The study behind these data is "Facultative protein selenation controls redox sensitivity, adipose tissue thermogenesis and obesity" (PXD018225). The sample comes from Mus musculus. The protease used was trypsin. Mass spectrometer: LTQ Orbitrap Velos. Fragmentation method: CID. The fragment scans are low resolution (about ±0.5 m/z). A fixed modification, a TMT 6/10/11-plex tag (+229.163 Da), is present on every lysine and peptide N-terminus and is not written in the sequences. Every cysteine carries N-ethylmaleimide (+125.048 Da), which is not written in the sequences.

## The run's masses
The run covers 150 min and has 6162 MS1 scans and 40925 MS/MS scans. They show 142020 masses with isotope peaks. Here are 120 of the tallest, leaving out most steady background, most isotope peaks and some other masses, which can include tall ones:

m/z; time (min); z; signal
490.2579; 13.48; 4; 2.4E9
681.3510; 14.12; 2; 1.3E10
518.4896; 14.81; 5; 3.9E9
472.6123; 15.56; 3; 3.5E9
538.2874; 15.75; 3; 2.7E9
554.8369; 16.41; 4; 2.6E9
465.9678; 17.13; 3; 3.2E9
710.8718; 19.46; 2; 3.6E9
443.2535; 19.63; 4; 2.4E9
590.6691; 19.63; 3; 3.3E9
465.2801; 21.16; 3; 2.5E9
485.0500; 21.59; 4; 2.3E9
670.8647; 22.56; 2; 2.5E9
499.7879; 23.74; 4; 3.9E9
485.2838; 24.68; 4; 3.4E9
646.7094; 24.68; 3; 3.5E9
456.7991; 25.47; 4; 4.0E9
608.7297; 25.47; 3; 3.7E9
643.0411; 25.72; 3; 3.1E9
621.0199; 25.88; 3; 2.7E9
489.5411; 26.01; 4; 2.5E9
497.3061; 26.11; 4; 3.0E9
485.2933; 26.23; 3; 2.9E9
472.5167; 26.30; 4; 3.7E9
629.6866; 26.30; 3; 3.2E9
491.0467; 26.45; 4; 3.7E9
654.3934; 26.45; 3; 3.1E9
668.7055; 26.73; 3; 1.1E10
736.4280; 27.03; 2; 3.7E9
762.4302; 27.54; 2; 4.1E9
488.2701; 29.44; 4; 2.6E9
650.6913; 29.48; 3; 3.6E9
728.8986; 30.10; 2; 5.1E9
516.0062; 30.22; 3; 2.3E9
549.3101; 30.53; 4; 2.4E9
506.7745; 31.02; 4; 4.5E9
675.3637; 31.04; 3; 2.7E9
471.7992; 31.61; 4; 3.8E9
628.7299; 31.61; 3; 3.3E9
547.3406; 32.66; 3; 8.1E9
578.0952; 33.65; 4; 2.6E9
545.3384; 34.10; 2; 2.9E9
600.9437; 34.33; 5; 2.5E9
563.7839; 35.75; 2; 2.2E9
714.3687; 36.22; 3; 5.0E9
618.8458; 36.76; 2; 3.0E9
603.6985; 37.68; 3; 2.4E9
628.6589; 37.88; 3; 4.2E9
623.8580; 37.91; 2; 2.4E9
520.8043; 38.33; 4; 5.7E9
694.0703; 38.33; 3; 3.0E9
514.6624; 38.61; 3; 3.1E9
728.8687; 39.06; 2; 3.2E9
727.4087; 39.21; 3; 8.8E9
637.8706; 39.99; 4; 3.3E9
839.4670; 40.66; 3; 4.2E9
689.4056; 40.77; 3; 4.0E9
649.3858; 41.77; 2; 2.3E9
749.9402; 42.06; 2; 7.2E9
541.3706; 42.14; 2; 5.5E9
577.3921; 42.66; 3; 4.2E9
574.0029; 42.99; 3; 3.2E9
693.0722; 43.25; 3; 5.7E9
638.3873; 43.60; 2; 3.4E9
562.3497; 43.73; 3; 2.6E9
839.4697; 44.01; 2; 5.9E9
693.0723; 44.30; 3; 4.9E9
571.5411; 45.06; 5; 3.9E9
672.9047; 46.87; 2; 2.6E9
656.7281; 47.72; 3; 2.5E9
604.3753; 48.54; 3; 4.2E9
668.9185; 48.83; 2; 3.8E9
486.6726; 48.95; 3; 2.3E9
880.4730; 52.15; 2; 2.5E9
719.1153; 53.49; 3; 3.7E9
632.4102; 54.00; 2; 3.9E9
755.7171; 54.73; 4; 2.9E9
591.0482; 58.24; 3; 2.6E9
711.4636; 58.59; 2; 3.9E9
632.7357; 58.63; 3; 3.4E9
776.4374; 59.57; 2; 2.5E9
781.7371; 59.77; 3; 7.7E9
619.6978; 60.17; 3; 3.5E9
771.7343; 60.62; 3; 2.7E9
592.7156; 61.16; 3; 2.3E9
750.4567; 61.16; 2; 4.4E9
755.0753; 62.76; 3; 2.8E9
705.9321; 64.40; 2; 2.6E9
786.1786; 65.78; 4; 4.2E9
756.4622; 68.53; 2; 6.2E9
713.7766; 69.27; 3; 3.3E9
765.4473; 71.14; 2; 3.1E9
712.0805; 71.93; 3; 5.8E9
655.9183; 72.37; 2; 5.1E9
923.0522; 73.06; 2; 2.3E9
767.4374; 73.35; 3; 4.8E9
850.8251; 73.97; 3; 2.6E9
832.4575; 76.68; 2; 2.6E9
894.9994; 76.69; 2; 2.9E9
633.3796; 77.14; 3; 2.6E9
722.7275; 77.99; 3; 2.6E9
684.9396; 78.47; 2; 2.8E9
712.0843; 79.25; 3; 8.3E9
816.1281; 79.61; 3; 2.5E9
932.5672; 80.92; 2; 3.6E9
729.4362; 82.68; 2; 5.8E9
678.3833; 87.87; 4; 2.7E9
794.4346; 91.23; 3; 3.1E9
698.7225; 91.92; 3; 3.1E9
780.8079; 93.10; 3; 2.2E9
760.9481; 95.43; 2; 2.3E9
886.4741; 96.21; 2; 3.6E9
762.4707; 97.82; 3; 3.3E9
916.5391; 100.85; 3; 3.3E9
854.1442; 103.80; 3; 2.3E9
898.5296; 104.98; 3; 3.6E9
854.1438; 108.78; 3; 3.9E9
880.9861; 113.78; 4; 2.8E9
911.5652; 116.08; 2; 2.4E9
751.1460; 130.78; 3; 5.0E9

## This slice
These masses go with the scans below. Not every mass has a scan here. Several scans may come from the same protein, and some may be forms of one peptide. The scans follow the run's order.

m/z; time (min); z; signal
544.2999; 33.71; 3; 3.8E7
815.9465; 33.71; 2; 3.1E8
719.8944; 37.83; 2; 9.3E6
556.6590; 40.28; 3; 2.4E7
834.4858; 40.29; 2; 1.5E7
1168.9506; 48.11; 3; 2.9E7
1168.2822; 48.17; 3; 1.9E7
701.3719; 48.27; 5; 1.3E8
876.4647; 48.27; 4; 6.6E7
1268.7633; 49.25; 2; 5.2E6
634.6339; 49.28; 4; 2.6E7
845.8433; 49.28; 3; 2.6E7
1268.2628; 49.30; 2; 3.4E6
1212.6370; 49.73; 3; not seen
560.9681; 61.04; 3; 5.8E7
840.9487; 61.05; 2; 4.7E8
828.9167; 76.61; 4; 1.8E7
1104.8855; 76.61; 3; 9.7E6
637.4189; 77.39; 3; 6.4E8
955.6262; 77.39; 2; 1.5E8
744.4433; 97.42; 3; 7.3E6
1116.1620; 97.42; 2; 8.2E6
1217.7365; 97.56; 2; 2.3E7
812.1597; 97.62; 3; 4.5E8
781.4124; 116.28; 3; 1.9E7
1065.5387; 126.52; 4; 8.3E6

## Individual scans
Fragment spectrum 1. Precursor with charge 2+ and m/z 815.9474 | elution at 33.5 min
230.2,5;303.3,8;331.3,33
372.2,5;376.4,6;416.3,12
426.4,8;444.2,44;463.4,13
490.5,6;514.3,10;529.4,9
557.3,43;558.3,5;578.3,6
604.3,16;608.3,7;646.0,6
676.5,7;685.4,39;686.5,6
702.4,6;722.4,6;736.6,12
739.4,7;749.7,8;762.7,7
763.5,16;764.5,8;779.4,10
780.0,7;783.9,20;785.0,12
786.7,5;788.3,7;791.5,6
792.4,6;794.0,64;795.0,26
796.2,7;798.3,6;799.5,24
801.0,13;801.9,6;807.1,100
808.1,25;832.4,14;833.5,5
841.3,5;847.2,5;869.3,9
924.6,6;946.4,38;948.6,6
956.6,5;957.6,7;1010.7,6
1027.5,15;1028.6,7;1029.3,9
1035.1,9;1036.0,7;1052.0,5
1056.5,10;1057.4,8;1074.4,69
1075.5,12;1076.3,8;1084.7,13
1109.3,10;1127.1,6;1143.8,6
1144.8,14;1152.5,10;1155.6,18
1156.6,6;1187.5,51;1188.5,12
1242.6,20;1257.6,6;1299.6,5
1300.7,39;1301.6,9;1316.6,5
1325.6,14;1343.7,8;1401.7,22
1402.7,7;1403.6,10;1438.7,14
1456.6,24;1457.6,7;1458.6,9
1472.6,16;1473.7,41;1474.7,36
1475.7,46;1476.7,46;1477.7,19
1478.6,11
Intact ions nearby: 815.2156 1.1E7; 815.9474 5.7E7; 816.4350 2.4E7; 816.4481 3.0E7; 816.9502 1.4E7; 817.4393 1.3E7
Fragment ions: 807.1 [p-H2O 2+] | 1074.4 [y9] | 1187.5 [y10] | 444.2 [b2] | 557.3 [b3] | 1300.7 [y11] | 685.4 [b4] | 946.4 [y8] | 331.3 [b1] | 799.5 [b5] | 1456.6 [b11] | 1242.6 [b9] | 1155.6 [b8] | 604.3 [y6] | 1027.5 [b6] | 1325.6 [b10-H2O] | 832.4 [y7] | 1438.7 [b11-H2O] | 1075.5 [y9 isotope] | 1188.5 [y10 isotope] | 416.3 [a2] | 1056.5 [a7 or y9-H2O] | 1301.6 [y11 isotope] | 529.4 [a3] | 426.4 [b2-H2O] | 1343.7 [b10] | 1028.6 [b6 isotope] | 1457.6 [b11 isotope] | 686.5 [b4 isotope] | 1156.6 [b8 isotope] | 833.5 [y7 isotope] | 372.2 [y3-NH3] | 558.3 [b3 isotope]
Top candidate: TLIQNCGASTIR
Estimated confidence: almost certain
Other contenders: none
Protein: T-complex protein 1 subunit gamma (Cct3, P80318)

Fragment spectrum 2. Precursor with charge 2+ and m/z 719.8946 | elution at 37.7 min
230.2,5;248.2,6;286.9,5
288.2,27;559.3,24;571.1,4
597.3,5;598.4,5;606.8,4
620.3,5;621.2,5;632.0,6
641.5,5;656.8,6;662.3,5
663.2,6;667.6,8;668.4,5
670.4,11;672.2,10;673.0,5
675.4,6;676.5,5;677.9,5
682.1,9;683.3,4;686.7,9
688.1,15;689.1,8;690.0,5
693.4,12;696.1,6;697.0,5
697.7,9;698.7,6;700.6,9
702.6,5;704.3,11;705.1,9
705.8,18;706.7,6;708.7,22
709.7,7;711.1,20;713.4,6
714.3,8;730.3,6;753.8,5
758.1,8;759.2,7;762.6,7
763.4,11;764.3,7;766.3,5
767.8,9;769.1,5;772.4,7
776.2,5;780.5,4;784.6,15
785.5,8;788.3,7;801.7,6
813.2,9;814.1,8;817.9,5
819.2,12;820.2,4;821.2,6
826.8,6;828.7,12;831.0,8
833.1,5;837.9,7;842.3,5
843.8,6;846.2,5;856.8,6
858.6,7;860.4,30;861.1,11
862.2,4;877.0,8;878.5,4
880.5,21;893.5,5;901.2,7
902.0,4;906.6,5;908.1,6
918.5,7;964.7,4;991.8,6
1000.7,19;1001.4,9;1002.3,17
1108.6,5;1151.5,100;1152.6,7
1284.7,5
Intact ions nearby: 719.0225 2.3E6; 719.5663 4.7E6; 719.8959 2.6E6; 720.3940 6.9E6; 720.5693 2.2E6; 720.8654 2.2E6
Fragment ions: 1151.5 [b8] | 288.2 [y2] | 559.3 [b3] | 880.5 [y7] | 711.1 [p-H2O 2+] | 1152.6 [b8 isotope] | 662.3 [y5-H2O] | 1108.6 [y9]
Top candidate: TLDLSYNDIR
Estimated confidence: about even
Other contenders: none
Protein: Leucine-rich repeat-containing G-protein coupled receptor 4 (Lgr4, A2ARI4), if the peptide is right

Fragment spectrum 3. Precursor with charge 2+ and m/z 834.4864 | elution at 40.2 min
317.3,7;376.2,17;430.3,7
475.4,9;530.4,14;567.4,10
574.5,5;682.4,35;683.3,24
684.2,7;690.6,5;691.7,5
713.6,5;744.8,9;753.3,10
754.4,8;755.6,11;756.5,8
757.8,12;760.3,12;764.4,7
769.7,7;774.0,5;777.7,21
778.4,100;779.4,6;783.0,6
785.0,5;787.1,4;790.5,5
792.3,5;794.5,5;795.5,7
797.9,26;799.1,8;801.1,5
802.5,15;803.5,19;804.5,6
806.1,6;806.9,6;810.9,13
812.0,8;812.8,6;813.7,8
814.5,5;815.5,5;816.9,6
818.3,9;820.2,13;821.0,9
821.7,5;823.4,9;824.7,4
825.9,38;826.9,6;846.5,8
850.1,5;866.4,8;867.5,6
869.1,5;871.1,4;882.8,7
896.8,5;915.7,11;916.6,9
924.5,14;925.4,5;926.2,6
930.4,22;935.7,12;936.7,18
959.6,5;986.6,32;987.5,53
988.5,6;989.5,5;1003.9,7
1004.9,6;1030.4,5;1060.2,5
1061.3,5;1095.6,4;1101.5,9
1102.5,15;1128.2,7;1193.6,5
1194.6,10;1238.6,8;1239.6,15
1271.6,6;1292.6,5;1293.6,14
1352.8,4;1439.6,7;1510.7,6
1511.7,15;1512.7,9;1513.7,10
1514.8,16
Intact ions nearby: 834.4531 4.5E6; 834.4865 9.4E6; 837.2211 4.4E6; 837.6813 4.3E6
Fragment ions: 825.9 [p-H2O 2+] | 682.4 [b4] | 986.6 [y6] | 376.2 [y1] | 802.5 [y4] | 915.7 [y5] | 567.4 [b3] | 753.3 [b5] | 475.4 [y2] | 1101.5 [y7] | 1238.6 [y8] | 866.4 [b6] | 430.3 [b2] | 317.3 [b1] | 574.5 [y3] | 1292.6 [b9] | 1193.6 [b8]
Top candidate: SLHDALCVVK
Estimated confidence: almost certain
Other contenders: none
Protein: T-complex protein 1 subunit alpha (Tcp1, P11983)

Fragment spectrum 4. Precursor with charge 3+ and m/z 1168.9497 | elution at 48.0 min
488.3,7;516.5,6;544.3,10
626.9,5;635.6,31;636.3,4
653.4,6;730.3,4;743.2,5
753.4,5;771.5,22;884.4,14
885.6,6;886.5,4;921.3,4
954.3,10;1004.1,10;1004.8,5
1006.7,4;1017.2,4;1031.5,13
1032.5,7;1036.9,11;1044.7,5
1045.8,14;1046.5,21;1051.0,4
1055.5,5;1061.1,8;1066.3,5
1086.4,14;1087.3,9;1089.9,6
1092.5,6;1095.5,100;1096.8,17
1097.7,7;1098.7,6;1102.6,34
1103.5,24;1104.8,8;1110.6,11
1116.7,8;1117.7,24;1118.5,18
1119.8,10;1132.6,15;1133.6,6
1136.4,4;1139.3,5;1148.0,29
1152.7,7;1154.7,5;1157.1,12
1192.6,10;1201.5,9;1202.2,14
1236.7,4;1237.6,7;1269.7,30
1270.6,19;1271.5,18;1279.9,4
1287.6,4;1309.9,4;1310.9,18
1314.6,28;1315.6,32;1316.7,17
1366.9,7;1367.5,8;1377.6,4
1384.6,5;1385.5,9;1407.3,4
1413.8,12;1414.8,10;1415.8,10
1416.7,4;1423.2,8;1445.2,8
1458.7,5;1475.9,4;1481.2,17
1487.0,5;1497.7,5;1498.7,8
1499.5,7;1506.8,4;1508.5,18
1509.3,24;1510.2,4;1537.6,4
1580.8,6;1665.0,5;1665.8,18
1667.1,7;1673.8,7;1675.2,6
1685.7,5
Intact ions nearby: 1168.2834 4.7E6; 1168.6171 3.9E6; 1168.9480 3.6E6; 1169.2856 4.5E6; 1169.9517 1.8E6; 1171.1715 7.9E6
Fragment ions: 1095.5 [y17 2+] | 1102.6 [b9] | 635.6 [y9 2+] | 1269.7 [y9] | 1314.6 [b11] | 1103.5 [b9 isotope] | 1117.7 [b19 2+] | 771.5 [b6] | 1270.6 [y9 isotope] | 1508.5 [b24 2+] | 1132.6 [y8] | 1045.8 [y16 2+] | 884.4 [b7] | 1031.5 [y7 or b8] | 1413.8 [b12] | 544.3 [b4] | 1414.8 [b12 isotope] | 954.3 [y23 3+ or b16 2+] | 1201.5 [y19 2+] | 1152.7 [y18 2+] | 488.3 [y4] | 1133.6 [y8 isotope] | 1497.7 [y11] | 1384.6 [y10] | 1665.0 [b27 2+] | 753.4 [b6-H2O]
Top candidate: GGAEVQIFAPDVPQMHVIDHTKGEPSER isolated at M+2
Estimated confidence: highly likely
Other contenders: none
Protein: Glutamine amidotransferase-like class 1 domain-containing protein 3, mitochondrial (Gatd3, Q9D172)

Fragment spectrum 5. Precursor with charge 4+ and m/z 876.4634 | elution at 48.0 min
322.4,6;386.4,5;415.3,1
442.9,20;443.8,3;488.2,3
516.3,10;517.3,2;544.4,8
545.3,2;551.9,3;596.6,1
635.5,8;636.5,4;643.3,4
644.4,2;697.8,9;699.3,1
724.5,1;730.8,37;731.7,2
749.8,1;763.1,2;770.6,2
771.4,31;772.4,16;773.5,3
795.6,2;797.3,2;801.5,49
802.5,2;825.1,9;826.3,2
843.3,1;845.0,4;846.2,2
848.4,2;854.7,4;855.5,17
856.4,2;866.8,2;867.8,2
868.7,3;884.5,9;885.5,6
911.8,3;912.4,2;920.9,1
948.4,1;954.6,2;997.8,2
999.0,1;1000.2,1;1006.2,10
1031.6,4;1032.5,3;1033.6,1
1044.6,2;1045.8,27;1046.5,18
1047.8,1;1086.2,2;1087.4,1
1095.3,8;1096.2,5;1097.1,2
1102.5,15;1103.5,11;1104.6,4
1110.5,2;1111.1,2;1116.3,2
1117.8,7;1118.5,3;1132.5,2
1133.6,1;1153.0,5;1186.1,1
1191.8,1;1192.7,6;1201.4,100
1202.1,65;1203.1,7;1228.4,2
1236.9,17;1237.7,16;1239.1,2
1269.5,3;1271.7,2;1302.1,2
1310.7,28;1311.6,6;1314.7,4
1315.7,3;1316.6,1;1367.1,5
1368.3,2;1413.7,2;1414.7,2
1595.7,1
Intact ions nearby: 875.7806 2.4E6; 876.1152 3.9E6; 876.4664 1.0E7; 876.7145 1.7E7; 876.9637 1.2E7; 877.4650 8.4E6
Fragment ions: 1201.4 [y19 2+] | 801.5 [y19 3+] | 730.8 [y17 3+] | 771.4 [b6] | 1045.8 [y16 2+] | 442.9 [b7 2+] | 1236.9 [y20 2+ or b21 2+] | 772.4 [b6 isotope] | 1102.5 [b9] | 1103.5 [b9 isotope] | 1006.2 [b24 3+] | 697.8 [y16 3+] | 884.5 [b7] | 825.1 [y20 3+ or b21 3+] | 1095.3 [y17 2+] | 544.4 [b4] | 635.5 [y9 2+] | 1117.8 [b19 2+] | 643.3 [b5] | 1314.7 [b11] | 1315.7 [b11 isotope] | 488.2 [y4] | 1269.5 [y9] | 1132.5 [y8] | 545.3 [b4 isotope] | 644.4 [b5 isotope] | 1133.6 [y8 isotope]
Top candidate: GGAEVQIFAPDVPQMHVIDHTKGEPSER
Estimated confidence: almost certain
Other contenders: none
Protein: Glutamine amidotransferase-like class 1 domain-containing protein 3, mitochondrial (Gatd3, Q9D172)

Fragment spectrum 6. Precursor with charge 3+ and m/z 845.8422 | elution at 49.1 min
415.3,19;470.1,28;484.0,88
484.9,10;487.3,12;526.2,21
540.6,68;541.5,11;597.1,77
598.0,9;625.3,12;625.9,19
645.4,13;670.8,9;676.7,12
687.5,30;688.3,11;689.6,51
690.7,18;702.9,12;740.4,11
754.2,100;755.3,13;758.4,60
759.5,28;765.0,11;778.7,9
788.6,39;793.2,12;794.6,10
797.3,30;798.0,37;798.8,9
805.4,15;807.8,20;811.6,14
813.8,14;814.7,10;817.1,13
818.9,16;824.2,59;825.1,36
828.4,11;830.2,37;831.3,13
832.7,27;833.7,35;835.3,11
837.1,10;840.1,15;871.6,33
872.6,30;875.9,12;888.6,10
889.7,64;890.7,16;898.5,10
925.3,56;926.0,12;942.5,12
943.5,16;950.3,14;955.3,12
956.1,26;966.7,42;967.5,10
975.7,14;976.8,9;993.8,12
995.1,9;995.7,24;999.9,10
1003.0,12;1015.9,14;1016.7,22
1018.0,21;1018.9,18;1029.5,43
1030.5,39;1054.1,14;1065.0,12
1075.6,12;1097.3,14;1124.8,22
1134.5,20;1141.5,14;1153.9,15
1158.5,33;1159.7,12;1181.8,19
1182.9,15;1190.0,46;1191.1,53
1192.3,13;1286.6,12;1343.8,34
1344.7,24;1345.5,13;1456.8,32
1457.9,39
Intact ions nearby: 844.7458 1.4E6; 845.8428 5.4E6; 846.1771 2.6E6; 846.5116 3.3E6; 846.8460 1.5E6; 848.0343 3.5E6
Fragment ions: 754.2 [b9 2+] | 484.0 [b4 2+] | 597.1 [b6 2+] | 540.6 [b5 2+] | 889.7 [b12 2+] | 758.4 [y8] | 824.2 [b11-H2O 2+] | 925.3 [b13 2+] | 689.6 [b8 2+] | 1029.5 [y11] | 966.7 [b4] | 1343.8 [y14] | 871.6 [y9] | 1456.8 [y15] | 687.5 [y7] | 759.5 [y8 isotope] | 1344.7 [y14 isotope] | 1124.8 [b18 2+] | 415.3 [b3 2+] | 840.1 [p-H2O 3+] | 811.6 [b3-H2O] | 1097.3 [y19 2+] | 975.7 [b14 2+] | 942.5 [y10] | 487.3 [y5] | 688.3 [y7 isotope] | 967.5 [b4 isotope]
Top candidate: LKEHIIGQESAIATVGAAIR
Estimated confidence: almost certain
Other contenders: none
Protein: Mitochondrial disaggregase (Clpb, Q60649)

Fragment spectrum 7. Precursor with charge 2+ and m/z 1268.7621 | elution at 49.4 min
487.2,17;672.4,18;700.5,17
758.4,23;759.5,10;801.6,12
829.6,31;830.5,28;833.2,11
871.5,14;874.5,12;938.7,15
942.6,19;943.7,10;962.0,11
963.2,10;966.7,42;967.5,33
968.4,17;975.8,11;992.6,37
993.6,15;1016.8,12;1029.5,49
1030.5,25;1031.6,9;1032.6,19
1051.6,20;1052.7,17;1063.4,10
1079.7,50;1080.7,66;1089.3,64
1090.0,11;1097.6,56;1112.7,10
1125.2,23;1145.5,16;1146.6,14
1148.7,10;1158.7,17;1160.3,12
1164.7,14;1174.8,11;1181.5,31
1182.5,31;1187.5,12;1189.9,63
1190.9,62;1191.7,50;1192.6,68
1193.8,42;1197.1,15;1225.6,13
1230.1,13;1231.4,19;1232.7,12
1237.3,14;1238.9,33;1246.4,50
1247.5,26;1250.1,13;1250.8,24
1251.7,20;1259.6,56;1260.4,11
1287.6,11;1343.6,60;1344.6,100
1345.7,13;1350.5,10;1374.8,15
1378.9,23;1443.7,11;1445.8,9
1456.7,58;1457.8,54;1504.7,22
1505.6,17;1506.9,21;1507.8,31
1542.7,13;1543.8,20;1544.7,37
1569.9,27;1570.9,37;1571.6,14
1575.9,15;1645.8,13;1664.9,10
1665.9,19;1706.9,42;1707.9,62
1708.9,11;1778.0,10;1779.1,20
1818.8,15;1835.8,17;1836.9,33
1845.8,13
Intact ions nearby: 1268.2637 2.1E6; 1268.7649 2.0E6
Fragment ions: 1192.6 [b6] | 1089.3 [b17 2+] | 1343.6 [y14] | 1456.7 [y15] | 1097.6 [y19 2+] | 1457.8 [y15 isotope] | 1079.7 [b5] | 1029.5 [y11] | 1706.9 [y17] | 966.7 [b4] | 1193.8 [b6 isotope] | 967.5 [b4 isotope] | 829.6 [b3] | 1569.9 [y16] | 1030.5 [y11 isotope] | 758.4 [y8] | 1506.9 [b9] | 1051.6 [a5] | 942.6 [y10] | 672.4 [a2] | 487.2 [y5] | 700.5 [b2] | 1158.7 [y12] | 1835.8 [y18] | 1575.9 [b10-H2O] | 871.5 [y9] | 1164.7 [a6] | 801.6 [a3] | 1174.8 [b6-H2O] | 759.5 [y8 isotope] | 1778.0 [b12] | 943.7 [y10 isotope] | 1664.9 [b11]
Top candidate: LKEHIIGQESAIATVGAAIR isolated at M+1
Estimated confidence: highly likely
Other contenders: LKEHIIGQ[+0.9840]ESAIATVGAAIR (less likely)
Either deamidation, or the instrument picked a heavier isotope.
Protein: Mitochondrial disaggregase (Clpb, Q60649)

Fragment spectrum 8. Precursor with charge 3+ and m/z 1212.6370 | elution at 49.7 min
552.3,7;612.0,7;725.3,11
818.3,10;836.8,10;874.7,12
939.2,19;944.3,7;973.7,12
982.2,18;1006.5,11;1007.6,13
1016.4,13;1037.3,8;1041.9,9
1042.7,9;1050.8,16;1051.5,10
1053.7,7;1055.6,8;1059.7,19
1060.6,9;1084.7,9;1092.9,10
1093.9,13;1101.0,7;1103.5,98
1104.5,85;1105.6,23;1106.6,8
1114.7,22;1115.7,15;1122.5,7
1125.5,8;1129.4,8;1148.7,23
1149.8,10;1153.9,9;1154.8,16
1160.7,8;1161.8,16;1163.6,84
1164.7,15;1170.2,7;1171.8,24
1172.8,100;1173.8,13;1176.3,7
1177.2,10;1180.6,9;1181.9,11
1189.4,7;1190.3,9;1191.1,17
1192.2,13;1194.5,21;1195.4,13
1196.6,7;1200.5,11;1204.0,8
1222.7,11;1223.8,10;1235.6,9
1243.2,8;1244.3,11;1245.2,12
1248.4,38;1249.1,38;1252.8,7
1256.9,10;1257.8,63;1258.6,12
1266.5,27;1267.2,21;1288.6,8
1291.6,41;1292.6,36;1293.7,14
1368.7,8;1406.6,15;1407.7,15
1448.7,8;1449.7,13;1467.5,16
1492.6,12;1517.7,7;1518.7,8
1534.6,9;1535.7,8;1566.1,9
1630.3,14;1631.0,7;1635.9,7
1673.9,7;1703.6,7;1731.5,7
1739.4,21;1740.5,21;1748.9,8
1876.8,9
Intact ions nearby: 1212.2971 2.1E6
Fragment ions: 1172.8 [b15 2+] | 1103.5 [y7] | 1104.5 [y7 isotope] | 1163.6 [b15-H2O 2+] | 1257.8 [b17-H2O 2+] | 1291.6 [y9] | 1292.6 [y9 isotope] | 1266.5 [b17 2+] | 1059.7 [b5] | 939.2 [b11 2+] | 1467.5 [y20 2+] | 1407.7 [y10 isotope] | 1406.6 [y10] | 1093.9 [y16 2+] | 874.7 [b10 2+] | 1492.6 [b21 2+] | 973.7 [b12-H2O 2+] | 1006.5 [y6] | 1222.7 [b6] | 1223.8 [b6 isotope] | 836.8 [y12 2+] | 1051.5 [b13 2+] | 1060.6 [b5 isotope] | 1534.6 [y11] | 1876.8 [b11] | 1566.1 [b22 2+] | 1288.6 [y19 2+] | 1448.7 [b8] | 1535.7 [y11 isotope] | 1518.7 [y11-NH3 isotope] | 1517.7 [y11-NH3] | 612.0 [b6 2+] | 944.3 [y14 2+]
Top candidate: EITEKYPEWLQ[+0.9840]SHQDSTPPEQFEK isolated at M+1
Estimated confidence: less likely
Other contenders: EITEKYPEWLQSHQDSTPPEQ[+0.9840]FEK isolated at M+1 (less likely); EITEKYPEWLQSHQ[+0.9840]DSTPPEQFEK isolated at M+1 (less likely); EITEKYPEWLQSHQDSTPPEQFEK isolated at M+2 (less likely)
Either deamidation, or the instrument picked a heavier isotope.
Protein: Peroxisomal biogenesis factor 19 (Pex19, Q8VCI5)

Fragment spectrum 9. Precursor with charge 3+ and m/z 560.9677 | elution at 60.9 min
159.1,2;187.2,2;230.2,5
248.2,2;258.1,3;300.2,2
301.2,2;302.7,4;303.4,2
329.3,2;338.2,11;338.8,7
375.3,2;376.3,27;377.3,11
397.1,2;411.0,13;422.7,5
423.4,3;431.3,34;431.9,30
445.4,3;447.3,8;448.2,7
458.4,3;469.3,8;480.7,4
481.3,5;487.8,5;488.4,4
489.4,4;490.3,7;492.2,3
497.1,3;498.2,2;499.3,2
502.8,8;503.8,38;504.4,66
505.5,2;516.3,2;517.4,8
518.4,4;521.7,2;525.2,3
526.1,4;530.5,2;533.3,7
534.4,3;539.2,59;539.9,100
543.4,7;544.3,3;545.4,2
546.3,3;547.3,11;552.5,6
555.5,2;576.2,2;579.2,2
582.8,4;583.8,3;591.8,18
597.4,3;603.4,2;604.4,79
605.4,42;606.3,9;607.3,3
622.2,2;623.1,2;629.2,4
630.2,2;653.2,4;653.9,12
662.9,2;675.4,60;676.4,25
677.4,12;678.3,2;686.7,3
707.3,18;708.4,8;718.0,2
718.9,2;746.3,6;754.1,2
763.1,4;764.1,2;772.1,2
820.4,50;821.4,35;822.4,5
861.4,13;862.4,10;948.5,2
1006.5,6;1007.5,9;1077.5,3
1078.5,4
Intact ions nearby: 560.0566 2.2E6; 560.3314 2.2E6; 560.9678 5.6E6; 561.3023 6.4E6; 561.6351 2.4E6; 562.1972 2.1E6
Fragment ions: 604.4 [y2] | 675.4 [y3] | 539.2 [b8 2+] | 820.4 [b6] | 503.8 [b7 2+] | 431.3 [y4 2+] | 376.3 [y1] | 676.4 [y3 isotope] | 707.3 [b5] | 411.0 [b6 2+] | 861.4 [y4] | 338.2 [y3 2+] | 708.4 [b5 isotope] | 1006.5 [b7] | 487.8 [y5 2+] | 302.7 [y2 2+] | 1077.5 [b8] | 159.1 [immonium W]
Top candidate: SEGGFIWACK
Estimated confidence: almost certain
Other contenders: none
Protein: Isocitrate dehydrogenase [NADP] cytoplasmic (Idh1, O88844)

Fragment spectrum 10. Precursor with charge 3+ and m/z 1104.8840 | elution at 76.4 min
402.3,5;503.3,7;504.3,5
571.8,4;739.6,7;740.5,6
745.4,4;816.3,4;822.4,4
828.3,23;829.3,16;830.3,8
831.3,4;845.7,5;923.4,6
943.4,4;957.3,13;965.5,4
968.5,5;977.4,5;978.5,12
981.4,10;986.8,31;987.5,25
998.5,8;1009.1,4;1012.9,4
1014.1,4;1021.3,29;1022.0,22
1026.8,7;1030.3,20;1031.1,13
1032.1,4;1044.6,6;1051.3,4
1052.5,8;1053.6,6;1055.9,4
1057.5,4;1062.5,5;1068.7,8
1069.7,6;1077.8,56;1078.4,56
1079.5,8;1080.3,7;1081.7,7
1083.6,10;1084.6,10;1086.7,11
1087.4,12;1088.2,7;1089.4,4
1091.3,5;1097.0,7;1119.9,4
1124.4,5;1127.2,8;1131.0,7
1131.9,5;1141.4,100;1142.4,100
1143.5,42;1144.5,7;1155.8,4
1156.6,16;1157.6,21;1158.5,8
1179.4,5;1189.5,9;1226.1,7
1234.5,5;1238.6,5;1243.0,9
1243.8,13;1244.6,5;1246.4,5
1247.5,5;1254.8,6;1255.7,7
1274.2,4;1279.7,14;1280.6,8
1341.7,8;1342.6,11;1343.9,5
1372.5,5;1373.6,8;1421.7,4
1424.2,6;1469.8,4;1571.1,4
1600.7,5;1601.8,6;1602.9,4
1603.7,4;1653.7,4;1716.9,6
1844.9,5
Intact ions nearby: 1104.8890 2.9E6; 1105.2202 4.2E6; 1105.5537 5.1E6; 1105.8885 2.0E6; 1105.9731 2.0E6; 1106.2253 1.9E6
Fragment ions: 1141.4 [y10] | 1077.8 [b18-H2O 2+] | 986.8 [b16 2+] | 828.3 [y7] | 1030.3 [b17 2+] | 1156.6 [b9] | 957.3 [y8] | 1086.7 [b18 2+] | 1243.0 [b21 2+] | 1341.7 [y12] | 503.3 [b3] | 1601.8 [b13 isotope] | 977.4 [b16-H2O 2+] | 1600.7 [b13] | 1124.4 [y10-NH3] | 1057.5 [b8]
Top candidate: ATTPQLTDVSEDLDQQSLPSEPEEALNR
Estimated confidence: almost certain
Other contenders: none
Protein: Reticulophagy regulator 2 (Retreg2, Q6NS82)

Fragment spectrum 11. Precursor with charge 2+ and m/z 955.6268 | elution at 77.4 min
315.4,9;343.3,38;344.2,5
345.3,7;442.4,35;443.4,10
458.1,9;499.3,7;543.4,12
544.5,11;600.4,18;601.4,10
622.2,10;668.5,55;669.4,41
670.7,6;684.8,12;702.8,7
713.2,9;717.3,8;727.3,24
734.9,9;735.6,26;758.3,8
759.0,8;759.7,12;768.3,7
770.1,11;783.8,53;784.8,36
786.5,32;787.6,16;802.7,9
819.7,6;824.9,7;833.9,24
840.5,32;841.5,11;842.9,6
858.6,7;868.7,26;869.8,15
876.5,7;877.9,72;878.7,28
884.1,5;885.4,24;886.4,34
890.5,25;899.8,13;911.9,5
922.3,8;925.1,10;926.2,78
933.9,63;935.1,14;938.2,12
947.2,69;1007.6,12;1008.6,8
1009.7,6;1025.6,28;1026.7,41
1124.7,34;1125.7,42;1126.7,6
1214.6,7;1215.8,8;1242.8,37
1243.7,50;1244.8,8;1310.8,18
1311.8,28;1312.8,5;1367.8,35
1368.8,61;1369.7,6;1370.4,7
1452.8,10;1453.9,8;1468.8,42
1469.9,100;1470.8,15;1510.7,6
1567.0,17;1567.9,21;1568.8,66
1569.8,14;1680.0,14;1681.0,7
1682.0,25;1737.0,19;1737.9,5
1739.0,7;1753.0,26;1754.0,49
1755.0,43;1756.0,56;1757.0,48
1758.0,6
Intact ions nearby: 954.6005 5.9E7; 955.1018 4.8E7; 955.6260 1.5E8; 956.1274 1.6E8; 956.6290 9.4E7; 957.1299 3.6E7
Fragment ions: 668.5 [y6] | 1468.8 [y11] | 343.3 [b1] | 1242.8 [b7] | 1367.8 [y10] | 442.4 [b2] | 1124.7 [y8] | 786.5 [b5] | 1311.8 [a8] | 1025.6 [y7] | 868.7 [b12 2+] | 885.4 [b6] | 1567.9 [y12] | 1310.8 [y9] | 600.4 [b4] | 787.6 [b5 isotope] | 684.8 [y10 2+] | 543.4 [b3] | 622.2 [b7 2+] | 1452.8 [b9] | 443.4 [b2 isotope] | 458.1 [y4] | 315.4 [a1] | 1453.9 [b9 isotope] | 758.3 [a5] | 345.3 [y3] | 768.3 [b5-H2O]
Top candidate: LVTGWVKPIIIGR
Estimated confidence: almost certain
Other contenders: none
Protein: Isocitrate dehydrogenase [NADP] cytoplasmic (Idh1, O88844)

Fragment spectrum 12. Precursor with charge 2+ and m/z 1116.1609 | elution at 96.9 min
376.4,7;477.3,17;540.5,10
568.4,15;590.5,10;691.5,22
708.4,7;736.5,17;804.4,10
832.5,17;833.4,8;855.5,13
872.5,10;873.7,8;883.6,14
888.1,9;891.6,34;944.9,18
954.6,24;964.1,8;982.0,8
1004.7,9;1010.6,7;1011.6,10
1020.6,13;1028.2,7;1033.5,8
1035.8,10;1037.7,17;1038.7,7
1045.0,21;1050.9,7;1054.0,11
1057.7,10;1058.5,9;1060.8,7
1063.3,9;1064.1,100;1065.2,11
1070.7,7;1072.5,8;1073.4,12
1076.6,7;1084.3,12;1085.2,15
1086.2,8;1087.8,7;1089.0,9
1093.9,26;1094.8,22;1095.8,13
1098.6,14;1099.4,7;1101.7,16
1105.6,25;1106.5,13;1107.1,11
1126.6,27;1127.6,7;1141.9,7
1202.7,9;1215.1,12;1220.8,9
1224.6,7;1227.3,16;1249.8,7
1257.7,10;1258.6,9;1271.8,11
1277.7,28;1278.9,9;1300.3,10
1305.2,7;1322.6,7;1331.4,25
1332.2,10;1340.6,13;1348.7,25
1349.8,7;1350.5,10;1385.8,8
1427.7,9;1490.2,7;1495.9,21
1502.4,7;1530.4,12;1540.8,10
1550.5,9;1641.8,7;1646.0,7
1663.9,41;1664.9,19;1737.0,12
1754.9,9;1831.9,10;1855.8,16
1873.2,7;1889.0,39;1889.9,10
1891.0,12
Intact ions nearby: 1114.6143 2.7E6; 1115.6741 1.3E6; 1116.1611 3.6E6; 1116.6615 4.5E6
Fragment ions: 1663.9 [y14] | 1889.0 [y17] | 891.6 [y6] | 1277.7 [y10] | 1126.6 [b10] | 1105.6 [y8] | 1348.7 [y11] | 954.6 [b8] | 691.5 [y4] | 1495.9 [y12] | 1664.9 [y14 isotope] | 944.9 [y17 2+] | 832.5 [y14 2+] | 477.3 [y2] | 736.5 [b6] | 568.4 [b4] | 883.6 [b7] | 1106.5 [y8 isotope] | 1340.6 [b12] | 855.5 [a7] | 1737.0 [b16-H2O] | 1107.1 [p-H2O 2+] | 1889.9 [y17 isotope] | 1831.9 [y16] | 804.4 [y5] | 590.5 [y3] | 540.5 [a4] | 1540.8 [b14] | 1011.6 [b9] | 1004.7 [y7] | 1278.9 [y10 isotope] | 1220.8 [y9] | 1754.9 [b16] | 1427.7 [b13] | 1202.7 [y9-H2O] | 1349.8 [y11 isotope] | 1322.6 [b12-H2O] | 1087.8 [y8-H2O] | 376.4 [y1] | 708.4 [a6] | 1127.6 [b10 isotope] | 1646.0 [y14-H2O] | 1641.8 [b15]
Top candidate: IGPAPAFAGDTISLTITK
Estimated confidence: almost certain
Other contenders: none
Protein: Fibulin-2 (Fbln2, P37889)

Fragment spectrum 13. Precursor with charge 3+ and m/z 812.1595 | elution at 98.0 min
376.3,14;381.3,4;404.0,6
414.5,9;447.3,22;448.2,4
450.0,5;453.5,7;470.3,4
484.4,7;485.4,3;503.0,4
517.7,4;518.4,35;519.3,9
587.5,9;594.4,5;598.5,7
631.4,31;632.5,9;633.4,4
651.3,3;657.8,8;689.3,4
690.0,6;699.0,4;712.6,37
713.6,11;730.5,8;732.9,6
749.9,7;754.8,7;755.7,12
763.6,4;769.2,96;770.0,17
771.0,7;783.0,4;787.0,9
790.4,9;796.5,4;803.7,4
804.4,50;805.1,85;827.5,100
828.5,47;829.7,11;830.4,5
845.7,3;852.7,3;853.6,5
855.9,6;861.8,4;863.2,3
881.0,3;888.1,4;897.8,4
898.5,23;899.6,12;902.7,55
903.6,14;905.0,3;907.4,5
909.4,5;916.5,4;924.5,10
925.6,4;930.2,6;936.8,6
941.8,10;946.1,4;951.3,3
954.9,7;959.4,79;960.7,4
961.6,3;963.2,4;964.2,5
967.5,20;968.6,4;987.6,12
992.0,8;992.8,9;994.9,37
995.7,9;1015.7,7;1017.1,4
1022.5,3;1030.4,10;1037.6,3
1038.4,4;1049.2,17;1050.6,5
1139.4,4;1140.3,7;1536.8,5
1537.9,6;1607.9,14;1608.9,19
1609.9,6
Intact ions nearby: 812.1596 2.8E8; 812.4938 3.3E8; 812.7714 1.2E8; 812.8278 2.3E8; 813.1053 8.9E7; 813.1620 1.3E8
Fragment ions: 827.5 [y6] | 769.2 [b8 2+] | 959.4 [b12 2+] | 902.7 [b11 2+] | 804.4 [b9 2+] | 828.5 [y6 isotope] | 712.6 [b7 2+] | 994.9 [b13 2+] | 518.4 [y3] | 631.4 [y4] | 898.5 [y7] | 447.3 [y2] | 967.5 [b5] | 1607.9 [b9] | 376.3 [y1] | 899.6 [y7 isotope] | 924.5 [y14 2+] | 1030.4 [b14 2+] | 414.5 [y6 2+] | 519.3 [y3 isotope] | 632.5 [y4 isotope] | 587.5 [b1] | 730.5 [y5] | 1537.9 [b8 isotope] | 1536.8 [b8] | 450.0 [y7 2+] | 968.6 [b5 isotope] | 448.2 [y2 isotope]
Top candidate: KPIGLCCIAPVLAAK
Estimated confidence: almost certain
Other contenders: none
Protein: Glutamine amidotransferase-like class 1 domain-containing protein 3, mitochondrial (Gatd3, Q9D172)

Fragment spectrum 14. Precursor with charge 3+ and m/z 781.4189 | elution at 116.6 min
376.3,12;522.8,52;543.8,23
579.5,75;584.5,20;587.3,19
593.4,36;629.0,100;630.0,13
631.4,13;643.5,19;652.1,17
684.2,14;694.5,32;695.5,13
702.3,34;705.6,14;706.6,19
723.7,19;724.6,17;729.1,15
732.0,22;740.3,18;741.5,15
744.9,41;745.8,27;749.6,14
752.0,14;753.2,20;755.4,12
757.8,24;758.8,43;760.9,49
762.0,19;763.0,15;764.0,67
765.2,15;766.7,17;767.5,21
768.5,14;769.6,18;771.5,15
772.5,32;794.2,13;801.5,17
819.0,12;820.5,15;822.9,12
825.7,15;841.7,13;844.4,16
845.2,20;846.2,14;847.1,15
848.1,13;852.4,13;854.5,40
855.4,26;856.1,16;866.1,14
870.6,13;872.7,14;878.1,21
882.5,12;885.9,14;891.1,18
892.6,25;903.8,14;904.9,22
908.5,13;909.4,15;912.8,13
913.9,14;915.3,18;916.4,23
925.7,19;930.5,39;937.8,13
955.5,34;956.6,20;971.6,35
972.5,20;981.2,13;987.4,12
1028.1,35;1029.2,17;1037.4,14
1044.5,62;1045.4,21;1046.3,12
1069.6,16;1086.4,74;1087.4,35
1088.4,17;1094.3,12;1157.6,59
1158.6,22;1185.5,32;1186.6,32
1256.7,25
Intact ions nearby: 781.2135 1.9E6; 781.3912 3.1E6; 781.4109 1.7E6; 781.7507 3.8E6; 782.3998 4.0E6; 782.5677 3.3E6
Fragment ions: no ion series assigned
Top candidate: no confident match

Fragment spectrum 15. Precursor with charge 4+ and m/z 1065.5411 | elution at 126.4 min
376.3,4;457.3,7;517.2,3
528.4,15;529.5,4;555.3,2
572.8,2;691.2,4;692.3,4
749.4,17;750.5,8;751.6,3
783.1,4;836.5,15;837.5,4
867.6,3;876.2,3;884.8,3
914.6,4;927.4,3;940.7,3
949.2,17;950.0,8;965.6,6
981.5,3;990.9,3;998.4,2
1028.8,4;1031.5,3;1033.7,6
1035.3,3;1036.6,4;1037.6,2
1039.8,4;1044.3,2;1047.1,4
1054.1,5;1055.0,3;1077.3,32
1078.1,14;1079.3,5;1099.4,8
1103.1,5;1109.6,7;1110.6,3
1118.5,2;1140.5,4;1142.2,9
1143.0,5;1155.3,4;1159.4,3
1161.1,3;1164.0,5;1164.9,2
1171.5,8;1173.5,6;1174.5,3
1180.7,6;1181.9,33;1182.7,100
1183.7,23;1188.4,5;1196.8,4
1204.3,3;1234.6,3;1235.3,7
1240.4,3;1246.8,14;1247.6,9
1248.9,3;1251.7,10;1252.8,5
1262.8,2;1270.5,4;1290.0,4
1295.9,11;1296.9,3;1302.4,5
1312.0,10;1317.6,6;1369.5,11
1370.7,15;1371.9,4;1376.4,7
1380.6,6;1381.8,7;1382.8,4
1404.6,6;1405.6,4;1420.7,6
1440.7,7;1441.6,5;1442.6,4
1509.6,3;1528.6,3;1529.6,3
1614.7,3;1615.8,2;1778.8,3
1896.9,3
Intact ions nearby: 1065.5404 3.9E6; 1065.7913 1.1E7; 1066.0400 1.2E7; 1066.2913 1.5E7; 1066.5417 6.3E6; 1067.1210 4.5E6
Fragment ions: 1181.9 [y18 2+] | 1077.3 [y16 2+] | 749.4 [y4] | 949.2 [b16 2+] | 528.4 [b3] | 836.5 [y5] | 1246.8 [y19 2+] | 1251.7 [b11] | 1142.2 [b20-H2O 2+] | 750.5 [y4 isotope] | 1109.6 [b9] | 457.3 [b2] | 1180.7 [b10] | 965.6 [y6] | 1054.1 [b18 2+] | 1252.8 [b11 isotope] | 837.5 [y5 isotope] | 1036.6 [y7] | 529.5 [b3 isotope] | 376.3 [y1] | 867.6 [b6] | 981.5 [b7] | 1896.9 [b16] | 1110.6 [b9 isotope] | 1234.6 [b11-NH3] | 1037.6 [y7 isotope] | 1262.8 [y9]
Top candidate: QVAPLENGAAAEEEEEPIPPMSSYCLLAESPYIK
Estimated confidence: almost certain
Other contenders: none
Protein: AP-3 complex subunit delta-1 (Ap3d1, O54774)

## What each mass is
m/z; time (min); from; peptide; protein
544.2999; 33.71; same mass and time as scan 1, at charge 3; TLIQNCGASTIR; Cct3
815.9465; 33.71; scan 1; TLIQNCGASTIR; Cct3
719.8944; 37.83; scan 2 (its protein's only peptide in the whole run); TLDLSYNDIR (only a guess); Lgr4, if the peptide is right (rests on one peptide)
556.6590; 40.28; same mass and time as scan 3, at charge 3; SLHDALCVVK; Tcp1
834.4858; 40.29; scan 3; SLHDALCVVK; Tcp1
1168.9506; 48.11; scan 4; GGAEVQIFAPDVPQMHVIDHTKGEPSER isolated at M+2; Gatd3
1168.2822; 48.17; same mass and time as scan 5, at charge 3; GGAEVQIFAPDVPQMHVIDHTKGEPSER; Gatd3
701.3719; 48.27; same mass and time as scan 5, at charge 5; GGAEVQIFAPDVPQMHVIDHTKGEPSER; Gatd3
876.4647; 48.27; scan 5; GGAEVQIFAPDVPQMHVIDHTKGEPSER; Gatd3
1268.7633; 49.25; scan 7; LKEHIIGQESAIATVGAAIR isolated at M+1; Clpb
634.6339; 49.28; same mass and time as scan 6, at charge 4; LKEHIIGQESAIATVGAAIR; Clpb
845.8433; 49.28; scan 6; LKEHIIGQESAIATVGAAIR; Clpb
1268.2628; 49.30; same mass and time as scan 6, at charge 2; LKEHIIGQESAIATVGAAIR; Clpb
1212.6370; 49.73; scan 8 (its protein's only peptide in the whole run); EITEKYPEWLQ[+0.9840]SHQDSTPPEQFEK isolated at M+1 (uncertain); Pex19 (rests on one peptide)
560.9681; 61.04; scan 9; SEGGFIWACK; Idh1
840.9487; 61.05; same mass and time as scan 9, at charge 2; SEGGFIWACK; Idh1
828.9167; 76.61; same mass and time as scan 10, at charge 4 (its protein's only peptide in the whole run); ATTPQLTDVSEDLDQQSLPSEPEEALNR; Retreg2 (rests on one peptide)
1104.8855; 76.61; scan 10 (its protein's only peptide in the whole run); ATTPQLTDVSEDLDQQSLPSEPEEALNR; Retreg2 (rests on one peptide)
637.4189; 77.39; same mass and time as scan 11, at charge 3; LVTGWVKPIIIGR; Idh1
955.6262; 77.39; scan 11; LVTGWVKPIIIGR; Idh1
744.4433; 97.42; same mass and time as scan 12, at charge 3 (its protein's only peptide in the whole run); IGPAPAFAGDTISLTITK; Fbln2 (rests on one peptide)
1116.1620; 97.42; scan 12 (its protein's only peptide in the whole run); IGPAPAFAGDTISLTITK; Fbln2 (rests on one peptide)
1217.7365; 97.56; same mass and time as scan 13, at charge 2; KPIGLCCIAPVLAAK; Gatd3
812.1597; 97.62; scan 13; KPIGLCCIAPVLAAK; Gatd3
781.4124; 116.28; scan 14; unknown; -
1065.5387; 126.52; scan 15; QVAPLENGAAAEEEEEPIPPMSSYCLLAESPYIK; Ap3d1

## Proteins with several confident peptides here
- Scans 4, 5 and 13: 2 peptides of Glutamine amidotransferase-like class 1 domain-containing protein 3, mitochondrial (Gatd3, Q9D172). These scans cover residues 71-98 and 169-183 of its 266 residues.
- Scans 9 and 11: 2 peptides of Isocitrate dehydrogenase [NADP] cytoplasmic (Idh1, O88844). These scans cover residues 120-132 and 261-270 of its 414 residues.